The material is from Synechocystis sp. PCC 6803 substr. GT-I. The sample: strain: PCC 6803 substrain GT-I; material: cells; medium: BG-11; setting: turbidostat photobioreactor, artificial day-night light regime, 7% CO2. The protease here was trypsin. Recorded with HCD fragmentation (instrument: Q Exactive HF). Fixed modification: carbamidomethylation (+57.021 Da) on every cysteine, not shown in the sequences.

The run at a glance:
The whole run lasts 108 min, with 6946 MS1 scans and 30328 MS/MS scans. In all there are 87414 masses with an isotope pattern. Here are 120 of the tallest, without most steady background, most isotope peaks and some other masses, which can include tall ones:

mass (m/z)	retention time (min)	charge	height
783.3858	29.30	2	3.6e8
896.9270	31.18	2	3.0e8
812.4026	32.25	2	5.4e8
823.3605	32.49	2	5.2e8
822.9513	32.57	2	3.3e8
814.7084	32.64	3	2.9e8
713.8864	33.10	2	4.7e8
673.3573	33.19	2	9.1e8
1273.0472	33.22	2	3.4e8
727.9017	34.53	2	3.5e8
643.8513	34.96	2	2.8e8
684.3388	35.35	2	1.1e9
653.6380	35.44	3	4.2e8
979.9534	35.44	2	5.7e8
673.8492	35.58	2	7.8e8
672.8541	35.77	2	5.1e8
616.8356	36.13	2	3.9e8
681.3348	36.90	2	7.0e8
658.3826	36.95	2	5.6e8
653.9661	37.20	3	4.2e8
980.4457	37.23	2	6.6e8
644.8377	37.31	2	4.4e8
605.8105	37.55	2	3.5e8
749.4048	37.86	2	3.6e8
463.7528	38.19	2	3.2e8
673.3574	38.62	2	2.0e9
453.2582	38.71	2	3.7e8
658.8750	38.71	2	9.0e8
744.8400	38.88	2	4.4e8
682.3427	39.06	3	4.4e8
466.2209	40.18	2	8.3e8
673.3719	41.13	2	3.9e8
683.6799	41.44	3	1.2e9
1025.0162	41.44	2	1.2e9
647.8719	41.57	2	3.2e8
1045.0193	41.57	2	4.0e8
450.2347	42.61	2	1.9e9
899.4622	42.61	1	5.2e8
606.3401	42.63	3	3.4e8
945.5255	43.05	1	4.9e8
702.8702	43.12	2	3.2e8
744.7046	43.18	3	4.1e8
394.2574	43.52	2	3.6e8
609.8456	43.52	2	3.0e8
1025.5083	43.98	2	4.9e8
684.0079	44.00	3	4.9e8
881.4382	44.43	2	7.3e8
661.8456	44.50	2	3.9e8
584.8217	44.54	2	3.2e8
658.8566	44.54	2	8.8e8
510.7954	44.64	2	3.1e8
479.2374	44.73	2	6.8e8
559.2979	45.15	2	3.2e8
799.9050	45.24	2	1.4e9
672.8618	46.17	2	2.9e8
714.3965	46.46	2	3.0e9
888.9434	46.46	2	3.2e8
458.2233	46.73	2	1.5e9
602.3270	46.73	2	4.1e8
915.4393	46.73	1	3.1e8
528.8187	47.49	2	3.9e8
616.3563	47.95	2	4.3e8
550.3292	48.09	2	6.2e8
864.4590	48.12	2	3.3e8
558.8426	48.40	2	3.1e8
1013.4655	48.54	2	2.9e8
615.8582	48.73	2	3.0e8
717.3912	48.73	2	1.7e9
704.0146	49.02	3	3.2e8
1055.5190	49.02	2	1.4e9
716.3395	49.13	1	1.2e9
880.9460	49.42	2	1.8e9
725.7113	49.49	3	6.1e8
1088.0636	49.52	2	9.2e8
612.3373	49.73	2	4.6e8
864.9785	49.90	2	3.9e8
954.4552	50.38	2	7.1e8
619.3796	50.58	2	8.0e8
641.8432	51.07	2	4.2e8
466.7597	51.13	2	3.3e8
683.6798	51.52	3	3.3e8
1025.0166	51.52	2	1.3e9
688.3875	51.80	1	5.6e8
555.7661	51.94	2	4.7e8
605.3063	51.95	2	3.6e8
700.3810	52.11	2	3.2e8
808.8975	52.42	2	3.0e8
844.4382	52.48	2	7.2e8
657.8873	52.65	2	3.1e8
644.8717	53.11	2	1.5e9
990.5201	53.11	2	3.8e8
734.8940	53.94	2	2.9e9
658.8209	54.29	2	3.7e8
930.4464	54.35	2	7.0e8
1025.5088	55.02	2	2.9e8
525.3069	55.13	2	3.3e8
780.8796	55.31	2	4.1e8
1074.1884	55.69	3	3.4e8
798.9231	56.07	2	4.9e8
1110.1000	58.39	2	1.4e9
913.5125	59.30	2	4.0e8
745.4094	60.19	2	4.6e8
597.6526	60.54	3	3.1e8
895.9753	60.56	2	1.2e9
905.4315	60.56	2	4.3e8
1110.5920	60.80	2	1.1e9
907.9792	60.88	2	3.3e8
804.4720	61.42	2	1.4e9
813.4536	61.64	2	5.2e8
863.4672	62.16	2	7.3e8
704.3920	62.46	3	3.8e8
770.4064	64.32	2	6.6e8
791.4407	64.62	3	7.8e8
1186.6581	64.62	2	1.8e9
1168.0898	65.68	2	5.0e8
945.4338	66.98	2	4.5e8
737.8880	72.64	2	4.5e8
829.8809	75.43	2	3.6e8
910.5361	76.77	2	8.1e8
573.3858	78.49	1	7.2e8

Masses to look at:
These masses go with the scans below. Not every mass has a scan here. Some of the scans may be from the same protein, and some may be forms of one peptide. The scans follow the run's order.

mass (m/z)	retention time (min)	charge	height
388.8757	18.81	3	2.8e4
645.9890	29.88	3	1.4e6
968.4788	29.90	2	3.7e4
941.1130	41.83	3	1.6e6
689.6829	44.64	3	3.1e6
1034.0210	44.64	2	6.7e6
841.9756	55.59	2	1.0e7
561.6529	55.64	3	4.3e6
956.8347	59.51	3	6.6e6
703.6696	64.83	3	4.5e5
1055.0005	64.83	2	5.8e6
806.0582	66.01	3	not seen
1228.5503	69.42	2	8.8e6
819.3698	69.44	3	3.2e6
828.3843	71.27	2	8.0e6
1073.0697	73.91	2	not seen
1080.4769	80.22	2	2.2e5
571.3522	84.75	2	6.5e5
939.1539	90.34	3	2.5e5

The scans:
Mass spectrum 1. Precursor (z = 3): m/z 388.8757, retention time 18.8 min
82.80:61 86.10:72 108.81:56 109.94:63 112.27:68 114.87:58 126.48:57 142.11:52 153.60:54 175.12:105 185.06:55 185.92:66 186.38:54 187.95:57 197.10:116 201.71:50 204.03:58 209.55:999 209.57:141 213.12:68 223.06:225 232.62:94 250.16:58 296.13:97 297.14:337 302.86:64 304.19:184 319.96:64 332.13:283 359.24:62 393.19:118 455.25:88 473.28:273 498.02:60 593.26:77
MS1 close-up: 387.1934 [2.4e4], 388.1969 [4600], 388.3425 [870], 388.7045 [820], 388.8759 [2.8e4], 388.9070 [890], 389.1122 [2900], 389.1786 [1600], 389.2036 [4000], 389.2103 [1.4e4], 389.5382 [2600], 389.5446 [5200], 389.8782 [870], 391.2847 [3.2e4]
Proposed peptides:
1. PSAHAEVNAIR (confident, 99%)
Protein: Sll0051 protein (sll0051, Q55162)
Fragment ions: immonium L/I 86.10, y1 175.12, b4++ 197.10, b5++ 232.62, SAH internal 296.13, b6++ 297.14, y3 359.24, b4 393.19, y8++ 455.25, y4 473.28, b6 593.26

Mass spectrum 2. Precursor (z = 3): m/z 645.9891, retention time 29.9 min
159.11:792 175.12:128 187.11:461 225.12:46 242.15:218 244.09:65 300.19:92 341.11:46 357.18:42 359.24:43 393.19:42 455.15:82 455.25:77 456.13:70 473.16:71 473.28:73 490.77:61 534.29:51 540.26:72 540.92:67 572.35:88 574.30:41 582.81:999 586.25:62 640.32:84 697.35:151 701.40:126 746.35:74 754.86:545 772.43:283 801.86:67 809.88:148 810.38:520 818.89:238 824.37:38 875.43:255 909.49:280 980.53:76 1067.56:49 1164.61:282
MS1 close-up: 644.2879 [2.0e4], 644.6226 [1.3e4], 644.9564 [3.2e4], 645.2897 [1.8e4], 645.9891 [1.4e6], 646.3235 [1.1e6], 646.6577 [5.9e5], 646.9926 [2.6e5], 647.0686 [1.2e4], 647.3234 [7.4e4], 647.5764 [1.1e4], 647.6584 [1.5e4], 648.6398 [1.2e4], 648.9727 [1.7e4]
Compared with scan 1, this peptide measures about 771.34 Da heavier. The peaks in common include that scan's y1, y3, y4 and y8++.
Proposed peptides:
1. SVIQDNDPSAHAEVNAIR (confident, 99%)
Protein: Sll0051 protein (sll0051, Q55162)
Fragment ions: a2 159.11, y1 175.12, b2 187.11, IQ internal 242.15, QD internal 244.09, b3 300.19, IQD internal 357.18, y3 359.24, PSAH internal 393.19, y8++ 455.25, QDND internal 473.16, y4 473.28, y9++ 490.77, y10++ 534.29, y5 572.35, y11-NH3++ 574.30, y11++ 582.81, y12++ 640.32, y13++ 697.35, y6 701.40, y14-NH3++ 746.35, y14++ 754.86, y7 772.43, y15-H2O++ 809.88, y15-NH3++ 810.38, y15++ 818.89, y16++ 875.43, y8 909.49, y9 980.53, y10 1067.56, y11 1164.61

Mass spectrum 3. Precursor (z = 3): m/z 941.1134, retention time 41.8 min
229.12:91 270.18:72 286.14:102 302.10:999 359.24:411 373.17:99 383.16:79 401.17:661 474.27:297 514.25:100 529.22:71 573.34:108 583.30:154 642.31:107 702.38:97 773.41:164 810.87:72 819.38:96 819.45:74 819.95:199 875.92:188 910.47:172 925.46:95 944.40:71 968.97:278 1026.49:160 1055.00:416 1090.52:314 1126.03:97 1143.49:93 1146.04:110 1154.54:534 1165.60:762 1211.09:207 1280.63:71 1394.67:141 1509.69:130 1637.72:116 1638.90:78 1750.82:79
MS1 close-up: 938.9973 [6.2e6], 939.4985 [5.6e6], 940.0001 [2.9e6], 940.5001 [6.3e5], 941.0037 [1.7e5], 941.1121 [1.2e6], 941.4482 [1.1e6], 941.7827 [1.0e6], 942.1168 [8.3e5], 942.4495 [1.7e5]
Proposed peptides:
1. DGEVIGAAGN(deam)SVIQDNDPSAHAEVN(deam)AIR (confident, 99%)
Protein: Sll0051 protein (sll0051, Q55162)
Fragment ions: EV internal 229.12, VIG internal 270.18, GEV internal 286.14, b3 302.10, y3 359.24, a4 373.17, b4-H2O 383.16, b4 401.17, y4 474.27, b5 514.25, y5 573.34, y11++ 583.30, b7 642.31, y6 702.38, y7 773.41, y15-NH3++ 810.87, y15++ 819.38, y16++ 875.92, y8 910.47, y17++ 925.46, y18++ 968.97, y19++ 1026.49, y20++ 1055.00, y21++ 1090.52, y22++ 1126.03, y23-NH3++ 1146.04, y23++ 1154.54, y11 1165.60, y24++ 1211.09, y12 1280.63, y13 1394.67, y14 1509.69, y16 1750.82

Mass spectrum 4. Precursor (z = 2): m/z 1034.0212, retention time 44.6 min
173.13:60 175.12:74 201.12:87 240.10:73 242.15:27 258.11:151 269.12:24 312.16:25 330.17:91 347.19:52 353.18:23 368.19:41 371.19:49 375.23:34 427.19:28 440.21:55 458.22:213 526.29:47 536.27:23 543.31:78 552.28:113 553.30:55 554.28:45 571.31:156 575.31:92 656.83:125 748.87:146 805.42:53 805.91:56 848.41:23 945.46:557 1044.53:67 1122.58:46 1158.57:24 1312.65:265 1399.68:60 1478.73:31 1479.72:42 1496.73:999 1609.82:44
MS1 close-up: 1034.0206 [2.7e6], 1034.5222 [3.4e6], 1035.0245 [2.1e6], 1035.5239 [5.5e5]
Proposed peptides:
1. SLEQLPSPGNVPGTDAESLR (confident, 99%)
Protein: Ferredoxin-dependent glutamate synthase 1 (gltB, P55037)
Fragment ions: a2 173.13, y1 175.12, b2 201.12, EQ-H2O internal 240.10, QL internal 242.15, EQ internal 258.11, PGN internal 269.12, b3-H2O 312.16, b3 330.17, LEQ-H2O internal 353.18, PGNV internal 368.19, LEQ internal 371.19, y3 375.23, b4-H2O 440.21, b4 458.22, a5 543.31, PSPGNV internal 552.28, b5-H2O 553.30, b5-NH3 554.28, b5 571.31, y5 575.31, y13++ 656.83, y15++ 748.87, y8 848.41, y9 945.46, y10 1044.53, b11 1122.58, y11 1158.57, y13 1312.65, y14 1399.68, y15-H2O 1478.73, y15-NH3 1479.72, y15 1496.73, y16 1609.82

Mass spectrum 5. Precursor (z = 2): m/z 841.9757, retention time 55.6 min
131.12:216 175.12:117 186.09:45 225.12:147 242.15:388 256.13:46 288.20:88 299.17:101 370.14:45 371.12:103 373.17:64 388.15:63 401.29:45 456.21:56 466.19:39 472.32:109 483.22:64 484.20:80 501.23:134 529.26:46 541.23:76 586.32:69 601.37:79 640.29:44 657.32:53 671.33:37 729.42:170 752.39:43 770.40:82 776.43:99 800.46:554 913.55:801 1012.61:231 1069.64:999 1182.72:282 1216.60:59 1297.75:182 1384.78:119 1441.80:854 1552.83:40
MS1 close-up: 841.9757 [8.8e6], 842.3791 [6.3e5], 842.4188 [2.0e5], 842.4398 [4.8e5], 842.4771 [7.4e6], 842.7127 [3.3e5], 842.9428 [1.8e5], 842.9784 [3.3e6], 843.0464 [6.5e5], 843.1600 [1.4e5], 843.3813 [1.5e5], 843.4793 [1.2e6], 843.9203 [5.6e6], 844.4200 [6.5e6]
Proposed peptides:
1. IQGSDLGVIAQEAILR (confident, 99%)
Protein: Ferredoxin-dependent glutamate synthase 1 (gltB, P55037)
Fragment ions: y1 175.12, QG internal 186.09, b2-NH3 225.12, b2 242.15, y2 288.20, b3 299.17, GSDL internal 373.17, QGSD internal 388.15, y3 401.29, y4 472.32, b5-H2O 483.22, b5-NH3 484.20, b5 501.23, y5 601.37, b7 671.33, y6 729.42, b8-H2O 752.39, b8 770.40, y15-H2O++ 776.43, y7 800.46, y8 913.55, y9 1012.61, y10 1069.64, y11 1182.72, y12 1297.75, y13 1384.78, y14 1441.80, y15-NH3 1552.83

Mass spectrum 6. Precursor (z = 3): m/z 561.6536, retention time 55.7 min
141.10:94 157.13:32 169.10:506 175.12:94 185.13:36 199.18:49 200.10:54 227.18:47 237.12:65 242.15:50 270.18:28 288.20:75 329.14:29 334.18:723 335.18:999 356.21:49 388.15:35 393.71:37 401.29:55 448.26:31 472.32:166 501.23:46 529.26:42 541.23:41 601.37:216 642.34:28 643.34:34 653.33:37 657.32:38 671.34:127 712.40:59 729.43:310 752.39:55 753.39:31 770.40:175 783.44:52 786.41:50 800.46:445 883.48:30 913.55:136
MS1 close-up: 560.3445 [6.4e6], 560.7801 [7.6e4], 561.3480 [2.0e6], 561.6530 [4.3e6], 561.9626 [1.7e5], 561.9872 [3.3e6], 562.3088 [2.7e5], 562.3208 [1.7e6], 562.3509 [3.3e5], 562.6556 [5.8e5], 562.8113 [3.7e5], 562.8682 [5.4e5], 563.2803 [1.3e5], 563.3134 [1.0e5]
Same neutral mass as scan 5, at another charge and at about the same time. Recurring here: scan 5's y1, y2, y3, y4, y5, y6, y7 and y8.
Proposed peptides:
1. IQGSDLGVIAQEAILR (confident, 99%)
Protein: Ferredoxin-dependent glutamate synthase 1 (gltB, P55037)
Fragment ions: IA-CO internal 157.13, y1 175.12, IA internal 185.13, IL-CO internal 199.18, AQ internal 200.10, IL internal 227.18, b2 242.15, LGV internal 270.18, y2 288.20, AQE internal 329.14, y6-H2O++ 356.21, QGSD internal 388.15, y3 401.29, y4 472.32, b5 501.23, y5 601.37, a7 643.34, b7-H2O 653.33, b7 671.34, y6-NH3 712.40, y6 729.43, b8-H2O 752.39, b8 770.40, y7-NH3 783.44, y7 800.46, b9 883.48, y8 913.55

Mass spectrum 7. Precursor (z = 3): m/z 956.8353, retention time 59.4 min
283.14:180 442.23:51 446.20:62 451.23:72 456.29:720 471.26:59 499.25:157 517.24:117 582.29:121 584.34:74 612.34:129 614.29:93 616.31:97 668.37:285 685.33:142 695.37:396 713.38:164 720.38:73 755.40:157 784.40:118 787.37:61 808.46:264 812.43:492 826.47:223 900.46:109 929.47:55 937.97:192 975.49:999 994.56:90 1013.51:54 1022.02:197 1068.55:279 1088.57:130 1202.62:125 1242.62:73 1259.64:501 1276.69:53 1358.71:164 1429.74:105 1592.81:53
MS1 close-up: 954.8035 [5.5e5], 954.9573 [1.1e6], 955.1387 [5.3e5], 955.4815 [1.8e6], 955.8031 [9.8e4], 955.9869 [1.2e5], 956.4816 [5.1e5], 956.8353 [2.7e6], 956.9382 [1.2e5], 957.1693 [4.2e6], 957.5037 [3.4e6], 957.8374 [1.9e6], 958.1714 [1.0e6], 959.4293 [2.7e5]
Proposed peptides:
1. IAGAEGITIPAPGQYAVGNIYGSPDPLAR (confident, 99%)
Protein: Ferredoxin-dependent glutamate synthase 1 (gltB, P55037)
Fragment ions: PGQ internal 283.14, b5 442.23, PGQY internal 446.20, PAPGQ internal 451.23, y4 456.29, a6 471.26, b6 499.25, PGQYA internal 517.24, a7 584.34, b7 612.34, PAPGQY internal 614.29, PGQYAV internal 616.31, y6 668.37, b8-H2O 695.37, b8 713.38, y7 755.40, b9-H2O 808.46, y8 812.43, b9 826.47, y18-NH3++ 929.47, y18++ 937.97, y9 975.49, b11 994.56, y20-NH3++ 1013.51, y20++ 1022.02, y10 1088.57, y11 1202.62, y12-NH3 1242.62, y12 1259.64, b14 1276.69, y13 1358.71, y14 1429.74, y15 1592.81

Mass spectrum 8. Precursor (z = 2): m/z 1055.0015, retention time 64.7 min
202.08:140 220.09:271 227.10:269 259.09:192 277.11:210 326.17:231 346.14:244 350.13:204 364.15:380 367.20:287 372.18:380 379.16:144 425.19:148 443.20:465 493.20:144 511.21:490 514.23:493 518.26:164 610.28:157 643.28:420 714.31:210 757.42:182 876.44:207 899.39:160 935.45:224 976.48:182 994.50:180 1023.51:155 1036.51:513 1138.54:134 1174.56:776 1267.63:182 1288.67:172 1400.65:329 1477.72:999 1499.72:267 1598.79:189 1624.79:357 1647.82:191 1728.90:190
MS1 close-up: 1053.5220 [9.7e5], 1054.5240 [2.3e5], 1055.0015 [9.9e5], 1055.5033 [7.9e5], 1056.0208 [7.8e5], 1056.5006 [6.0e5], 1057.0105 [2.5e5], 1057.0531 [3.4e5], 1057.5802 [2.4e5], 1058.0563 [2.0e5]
Proposed peptides:
1. (pyro)-QISMAEAQGKFPEVVFSGSN (confident, 99%)
Protein: Probable small ribosomal subunit protein cS23 (slr0923, Q55385)
Fragment ions: y2-H2O 202.08, y2 220.09, PE internal 227.10, y3 277.11, PEV internal 326.17, y4-H2O 346.14, y4 364.15, FSGS internal 379.16, b4-H2O 425.19, b4 443.20, y5-H2O 493.20, y5 511.21, b5 514.23, y6 610.28, b6 643.28, b7 714.31, b9 899.39, y9 935.45, b11 1174.56, y12 1267.63, b13 1400.65, b14 1499.72, b15 1598.79
Another precursor seems to contribute: GEYLSGSQLDALSATVAEGNK (2+), giving b3 350.13, y5 518.26, y9 876.44, y13 1288.67, y17 1647.82

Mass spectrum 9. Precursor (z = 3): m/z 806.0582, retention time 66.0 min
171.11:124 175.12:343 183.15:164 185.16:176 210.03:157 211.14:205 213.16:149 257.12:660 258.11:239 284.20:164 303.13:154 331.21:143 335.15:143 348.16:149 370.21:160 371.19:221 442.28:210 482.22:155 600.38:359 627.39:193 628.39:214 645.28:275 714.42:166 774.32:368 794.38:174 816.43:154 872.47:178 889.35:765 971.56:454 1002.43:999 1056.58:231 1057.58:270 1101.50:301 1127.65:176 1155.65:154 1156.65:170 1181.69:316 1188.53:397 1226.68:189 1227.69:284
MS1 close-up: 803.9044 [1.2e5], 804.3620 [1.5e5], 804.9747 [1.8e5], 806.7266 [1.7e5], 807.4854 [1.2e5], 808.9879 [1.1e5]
Proposed peptides:
1. GAQIFEAVGLNQSVIDEYFCR (confident, 99%)
Protein: Ferredoxin-dependent glutamate synthase 1 (gltB, P55037)
Fragment ions: AV internal 171.11, y1 175.12, VI-CO internal 185.16, VI internal 213.16, b3 257.12, y2 335.15, FEA internal 348.16, b4 370.21, y3 482.22, y4 645.28, y5 774.32, b8 816.43, y6 889.35, y7 1002.43, y8 1101.50, y9 1188.53

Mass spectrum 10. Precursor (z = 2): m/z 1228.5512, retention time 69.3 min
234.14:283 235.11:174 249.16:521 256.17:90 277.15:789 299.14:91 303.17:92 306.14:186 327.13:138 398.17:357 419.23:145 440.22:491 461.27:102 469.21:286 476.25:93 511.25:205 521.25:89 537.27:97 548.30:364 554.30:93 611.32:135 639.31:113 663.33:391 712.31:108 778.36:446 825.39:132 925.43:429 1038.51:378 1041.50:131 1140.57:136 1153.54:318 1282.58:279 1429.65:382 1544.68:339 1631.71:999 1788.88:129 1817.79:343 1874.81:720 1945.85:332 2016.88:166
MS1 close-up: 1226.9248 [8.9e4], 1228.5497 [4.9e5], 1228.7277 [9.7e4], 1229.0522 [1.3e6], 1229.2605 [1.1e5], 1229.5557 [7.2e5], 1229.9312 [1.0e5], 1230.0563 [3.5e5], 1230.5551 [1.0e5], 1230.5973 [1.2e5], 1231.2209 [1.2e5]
Proposed peptides:
1. IYYAAGWSDFEDLFDDSNISK (confident, 99%)
Protein: Sll0051 protein (sll0051, Q55162)
Fragment ions: y2 234.14, YA internal 235.11, a2 249.16, b2 277.15, YY-CO internal 299.14, YAA internal 306.14, YY internal 327.13, YYA internal 398.17, b3 440.22, y4 461.27, YYAA internal 469.21, b4 511.25, y5 548.30, a6 611.32, b6 639.31, y6 663.33, y7 778.36, b7 825.39, y8 925.43, y9 1038.51, y10 1153.54, y11 1282.58, y12 1429.65, y13 1544.68, y14 1631.71, y15 1817.79, y16 1874.81, y17 1945.85, y18 2016.88

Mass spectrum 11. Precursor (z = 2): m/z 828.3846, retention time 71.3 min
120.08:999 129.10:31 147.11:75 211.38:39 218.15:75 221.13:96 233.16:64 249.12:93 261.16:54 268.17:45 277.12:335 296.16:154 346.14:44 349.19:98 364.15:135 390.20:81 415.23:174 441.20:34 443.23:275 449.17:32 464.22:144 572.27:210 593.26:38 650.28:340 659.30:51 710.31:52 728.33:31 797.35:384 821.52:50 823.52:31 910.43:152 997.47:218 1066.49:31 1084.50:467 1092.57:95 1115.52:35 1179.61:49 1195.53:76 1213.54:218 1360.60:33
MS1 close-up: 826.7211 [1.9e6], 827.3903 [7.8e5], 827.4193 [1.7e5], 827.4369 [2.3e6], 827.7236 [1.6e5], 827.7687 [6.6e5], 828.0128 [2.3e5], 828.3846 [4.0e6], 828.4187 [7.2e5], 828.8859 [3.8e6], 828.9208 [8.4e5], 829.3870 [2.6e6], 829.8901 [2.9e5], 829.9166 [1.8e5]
Proposed peptides:
1. (pyro)-QALFESSLFGEDMAK (confident, 99%)
Protein: Ferredoxin-dependent glutamate synthase 1 (gltB, P55037)
Fragment ions: immonium F 120.08, y1-H2O 129.10, y1 147.11, y2 218.15, LF-CO internal 233.16, FE-CO internal 249.12, LF internal 261.16, a3 268.17, FE internal 277.12, b3 296.16, FES-H2O internal 346.14, y3 349.19, FES internal 364.15, LFE internal 390.20, a4 415.23, b4 443.23, FGED internal 449.17, y4 464.22, b5 572.27, y5 593.26, y6 650.28, b6 659.30, b7-H2O 728.33, y7 797.35, y8 910.43, y9 997.47, y10-H2O 1066.49, y10 1084.50, y11-H2O 1195.53, y11 1213.54, y12 1360.60

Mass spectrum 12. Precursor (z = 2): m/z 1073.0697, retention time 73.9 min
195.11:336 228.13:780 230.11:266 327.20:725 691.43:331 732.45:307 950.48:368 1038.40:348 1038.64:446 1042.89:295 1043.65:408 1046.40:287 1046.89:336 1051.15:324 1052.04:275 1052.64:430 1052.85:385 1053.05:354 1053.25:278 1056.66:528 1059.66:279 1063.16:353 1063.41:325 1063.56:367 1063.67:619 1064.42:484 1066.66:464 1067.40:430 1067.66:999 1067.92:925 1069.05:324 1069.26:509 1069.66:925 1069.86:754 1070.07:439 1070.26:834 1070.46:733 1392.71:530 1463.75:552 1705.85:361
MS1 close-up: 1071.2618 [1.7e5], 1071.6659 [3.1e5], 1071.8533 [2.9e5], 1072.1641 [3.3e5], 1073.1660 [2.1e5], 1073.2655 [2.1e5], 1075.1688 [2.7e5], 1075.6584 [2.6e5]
Proposed peptides:
1. INVLNQATEVINFWQDLK (probable, 90%)
Protein: Probable small ribosomal subunit protein cS23 (slr0923, Q55385)
Fragment ions: b2 228.13, b3 327.20, y7 950.48, y8 1063.56, y11 1392.71, y12 1463.75, y14 1705.85

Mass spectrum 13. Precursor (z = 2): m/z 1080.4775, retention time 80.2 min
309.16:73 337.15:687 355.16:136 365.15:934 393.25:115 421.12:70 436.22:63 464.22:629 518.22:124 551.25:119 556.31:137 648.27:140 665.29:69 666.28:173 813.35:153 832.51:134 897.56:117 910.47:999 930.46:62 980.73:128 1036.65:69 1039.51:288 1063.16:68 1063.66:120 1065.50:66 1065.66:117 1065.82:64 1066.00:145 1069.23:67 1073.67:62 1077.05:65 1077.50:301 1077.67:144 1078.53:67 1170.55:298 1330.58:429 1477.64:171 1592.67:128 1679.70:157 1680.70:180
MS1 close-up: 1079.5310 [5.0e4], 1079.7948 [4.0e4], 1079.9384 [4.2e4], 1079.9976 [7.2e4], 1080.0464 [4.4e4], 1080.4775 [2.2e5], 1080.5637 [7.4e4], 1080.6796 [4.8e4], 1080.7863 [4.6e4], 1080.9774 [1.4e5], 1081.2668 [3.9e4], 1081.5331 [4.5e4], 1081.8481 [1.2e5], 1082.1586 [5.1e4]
Proposed peptides: no peptide assigned

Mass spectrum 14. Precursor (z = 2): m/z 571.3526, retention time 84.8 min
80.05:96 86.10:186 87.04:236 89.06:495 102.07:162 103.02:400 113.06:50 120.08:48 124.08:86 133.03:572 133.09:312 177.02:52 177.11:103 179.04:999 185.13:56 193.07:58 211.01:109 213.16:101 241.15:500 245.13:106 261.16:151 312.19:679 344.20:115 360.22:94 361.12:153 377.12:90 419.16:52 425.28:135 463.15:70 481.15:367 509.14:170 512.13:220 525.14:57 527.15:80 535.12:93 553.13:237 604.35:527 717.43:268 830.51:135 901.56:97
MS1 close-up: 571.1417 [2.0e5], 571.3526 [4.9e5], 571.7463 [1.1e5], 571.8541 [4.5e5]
Proposed peptides:
1. (fo)-LVALLPFVNK (probable, 85%)
Protein: Small ribosomal subunit protein bS18 (rpsR, P48946)
Fragment ions: immonium L/I 86.10, immonium F 120.08, a2 213.16, b2 241.15, y2 261.16, b3 312.19, PFV internal 344.20, y3 360.22, b4 425.28, y5 604.35, y6 717.43, y7 830.51, y8 901.56

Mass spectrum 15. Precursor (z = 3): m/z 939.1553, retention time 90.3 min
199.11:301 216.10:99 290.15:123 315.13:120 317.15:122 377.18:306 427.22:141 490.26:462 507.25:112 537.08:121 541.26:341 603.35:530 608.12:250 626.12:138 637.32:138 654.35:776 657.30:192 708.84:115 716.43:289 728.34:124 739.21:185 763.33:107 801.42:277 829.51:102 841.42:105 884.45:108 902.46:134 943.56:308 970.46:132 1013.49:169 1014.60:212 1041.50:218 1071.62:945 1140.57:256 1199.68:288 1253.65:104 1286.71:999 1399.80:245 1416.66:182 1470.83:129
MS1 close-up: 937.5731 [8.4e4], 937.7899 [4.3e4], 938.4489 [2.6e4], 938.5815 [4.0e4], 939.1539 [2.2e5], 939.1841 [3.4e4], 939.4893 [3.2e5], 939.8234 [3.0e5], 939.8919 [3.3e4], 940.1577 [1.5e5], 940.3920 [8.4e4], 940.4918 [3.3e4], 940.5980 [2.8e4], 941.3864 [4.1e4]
Proposed peptides:
1. (+26)-TALDNLFTEADQAISQGANLIILSDR (likely, 80%)
Protein: Ferredoxin-dependent glutamate synthase 1 (gltB, P55037), if the peptide is right
Fragment ions: b2 199.11, SQ internal 216.10, y2 290.15, ADQ internal 315.13, y3 377.18, b4 427.22, y4 490.26, b5 541.26, y5 603.35, b6-NH3 637.32, b6 654.35, y6 716.43, b7 801.42, y7 829.51, b8-H2O 884.45, b8 902.46, y8 943.56, b9-H2O 1013.49, y9 1014.60, y10 1071.62, y11 1199.68, y12 1286.71, y13 1399.80, b13 1416.66, y14 1470.83

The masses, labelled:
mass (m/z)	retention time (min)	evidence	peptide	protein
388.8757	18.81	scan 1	PSAHAEVNAIR	Sll0051 protein (Q55162)
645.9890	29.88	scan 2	SVIQDNDPSAHAEVNAIR	Sll0051 protein (Q55162)
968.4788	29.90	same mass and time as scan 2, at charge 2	SVIQDNDPSAHAEVNAIR	Sll0051 protein (Q55162)
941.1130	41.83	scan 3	DGEVIGAAGN(deam)SVIQDNDPSAHAEVN(deam)AIR	Sll0051 protein (Q55162)
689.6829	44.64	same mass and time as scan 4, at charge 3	SLEQLPSPGNVPGTDAESLR	gltB
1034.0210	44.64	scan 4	SLEQLPSPGNVPGTDAESLR	gltB
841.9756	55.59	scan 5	IQGSDLGVIAQEAILR	gltB
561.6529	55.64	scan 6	IQGSDLGVIAQEAILR	gltB
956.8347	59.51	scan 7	IAGAEGITIPAPGQYAVGNIYGSPDPLAR	gltB
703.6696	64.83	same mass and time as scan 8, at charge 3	(pyro)-QISMAEAQGKFPEVVFSGSN	slr0923
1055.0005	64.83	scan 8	(pyro)-QISMAEAQGKFPEVVFSGSN	slr0923
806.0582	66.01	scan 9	GAQIFEAVGLNQSVIDEYFCR	gltB
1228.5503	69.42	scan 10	IYYAAGWSDFEDLFDDSNISK	Sll0051 protein (Q55162)
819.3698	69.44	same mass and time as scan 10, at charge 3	IYYAAGWSDFEDLFDDSNISK	Sll0051 protein (Q55162)
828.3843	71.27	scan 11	(pyro)-QALFESSLFGEDMAK	gltB
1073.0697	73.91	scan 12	INVLNQATEVINFWQDLK	slr0923
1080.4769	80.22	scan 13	unassigned	-
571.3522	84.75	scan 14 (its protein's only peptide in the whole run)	(fo)-LVALLPFVNK	rpsR (rests on one peptide)
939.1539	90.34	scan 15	(+26)-TALDNLFTEADQAISQGANLIILSDR (uncertain)	gltB, if the peptide is right

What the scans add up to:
- Scans 1, 2, 3 and 10: 4 peptides of Sll0051 protein (sll0051, Q55162). These scans cover residues 37-64 and 102-122 of its 159 residues.
- Scans 4, 5, 6, 7, 9 and 11: 5 peptides of Ferredoxin-dependent glutamate synthase 1 (gltB, P55037). These scans cover residues 100-128, 292-306, 470-489, 764-784 and 789-804 of its 1550 residues. Scan 15 may belong here too.
- Scans 8 and 12: 2 peptides of Probable small ribosomal subunit protein cS23 (slr0923, Q55385). These scans cover residues 71-88 and 93-112 of its 112 residues.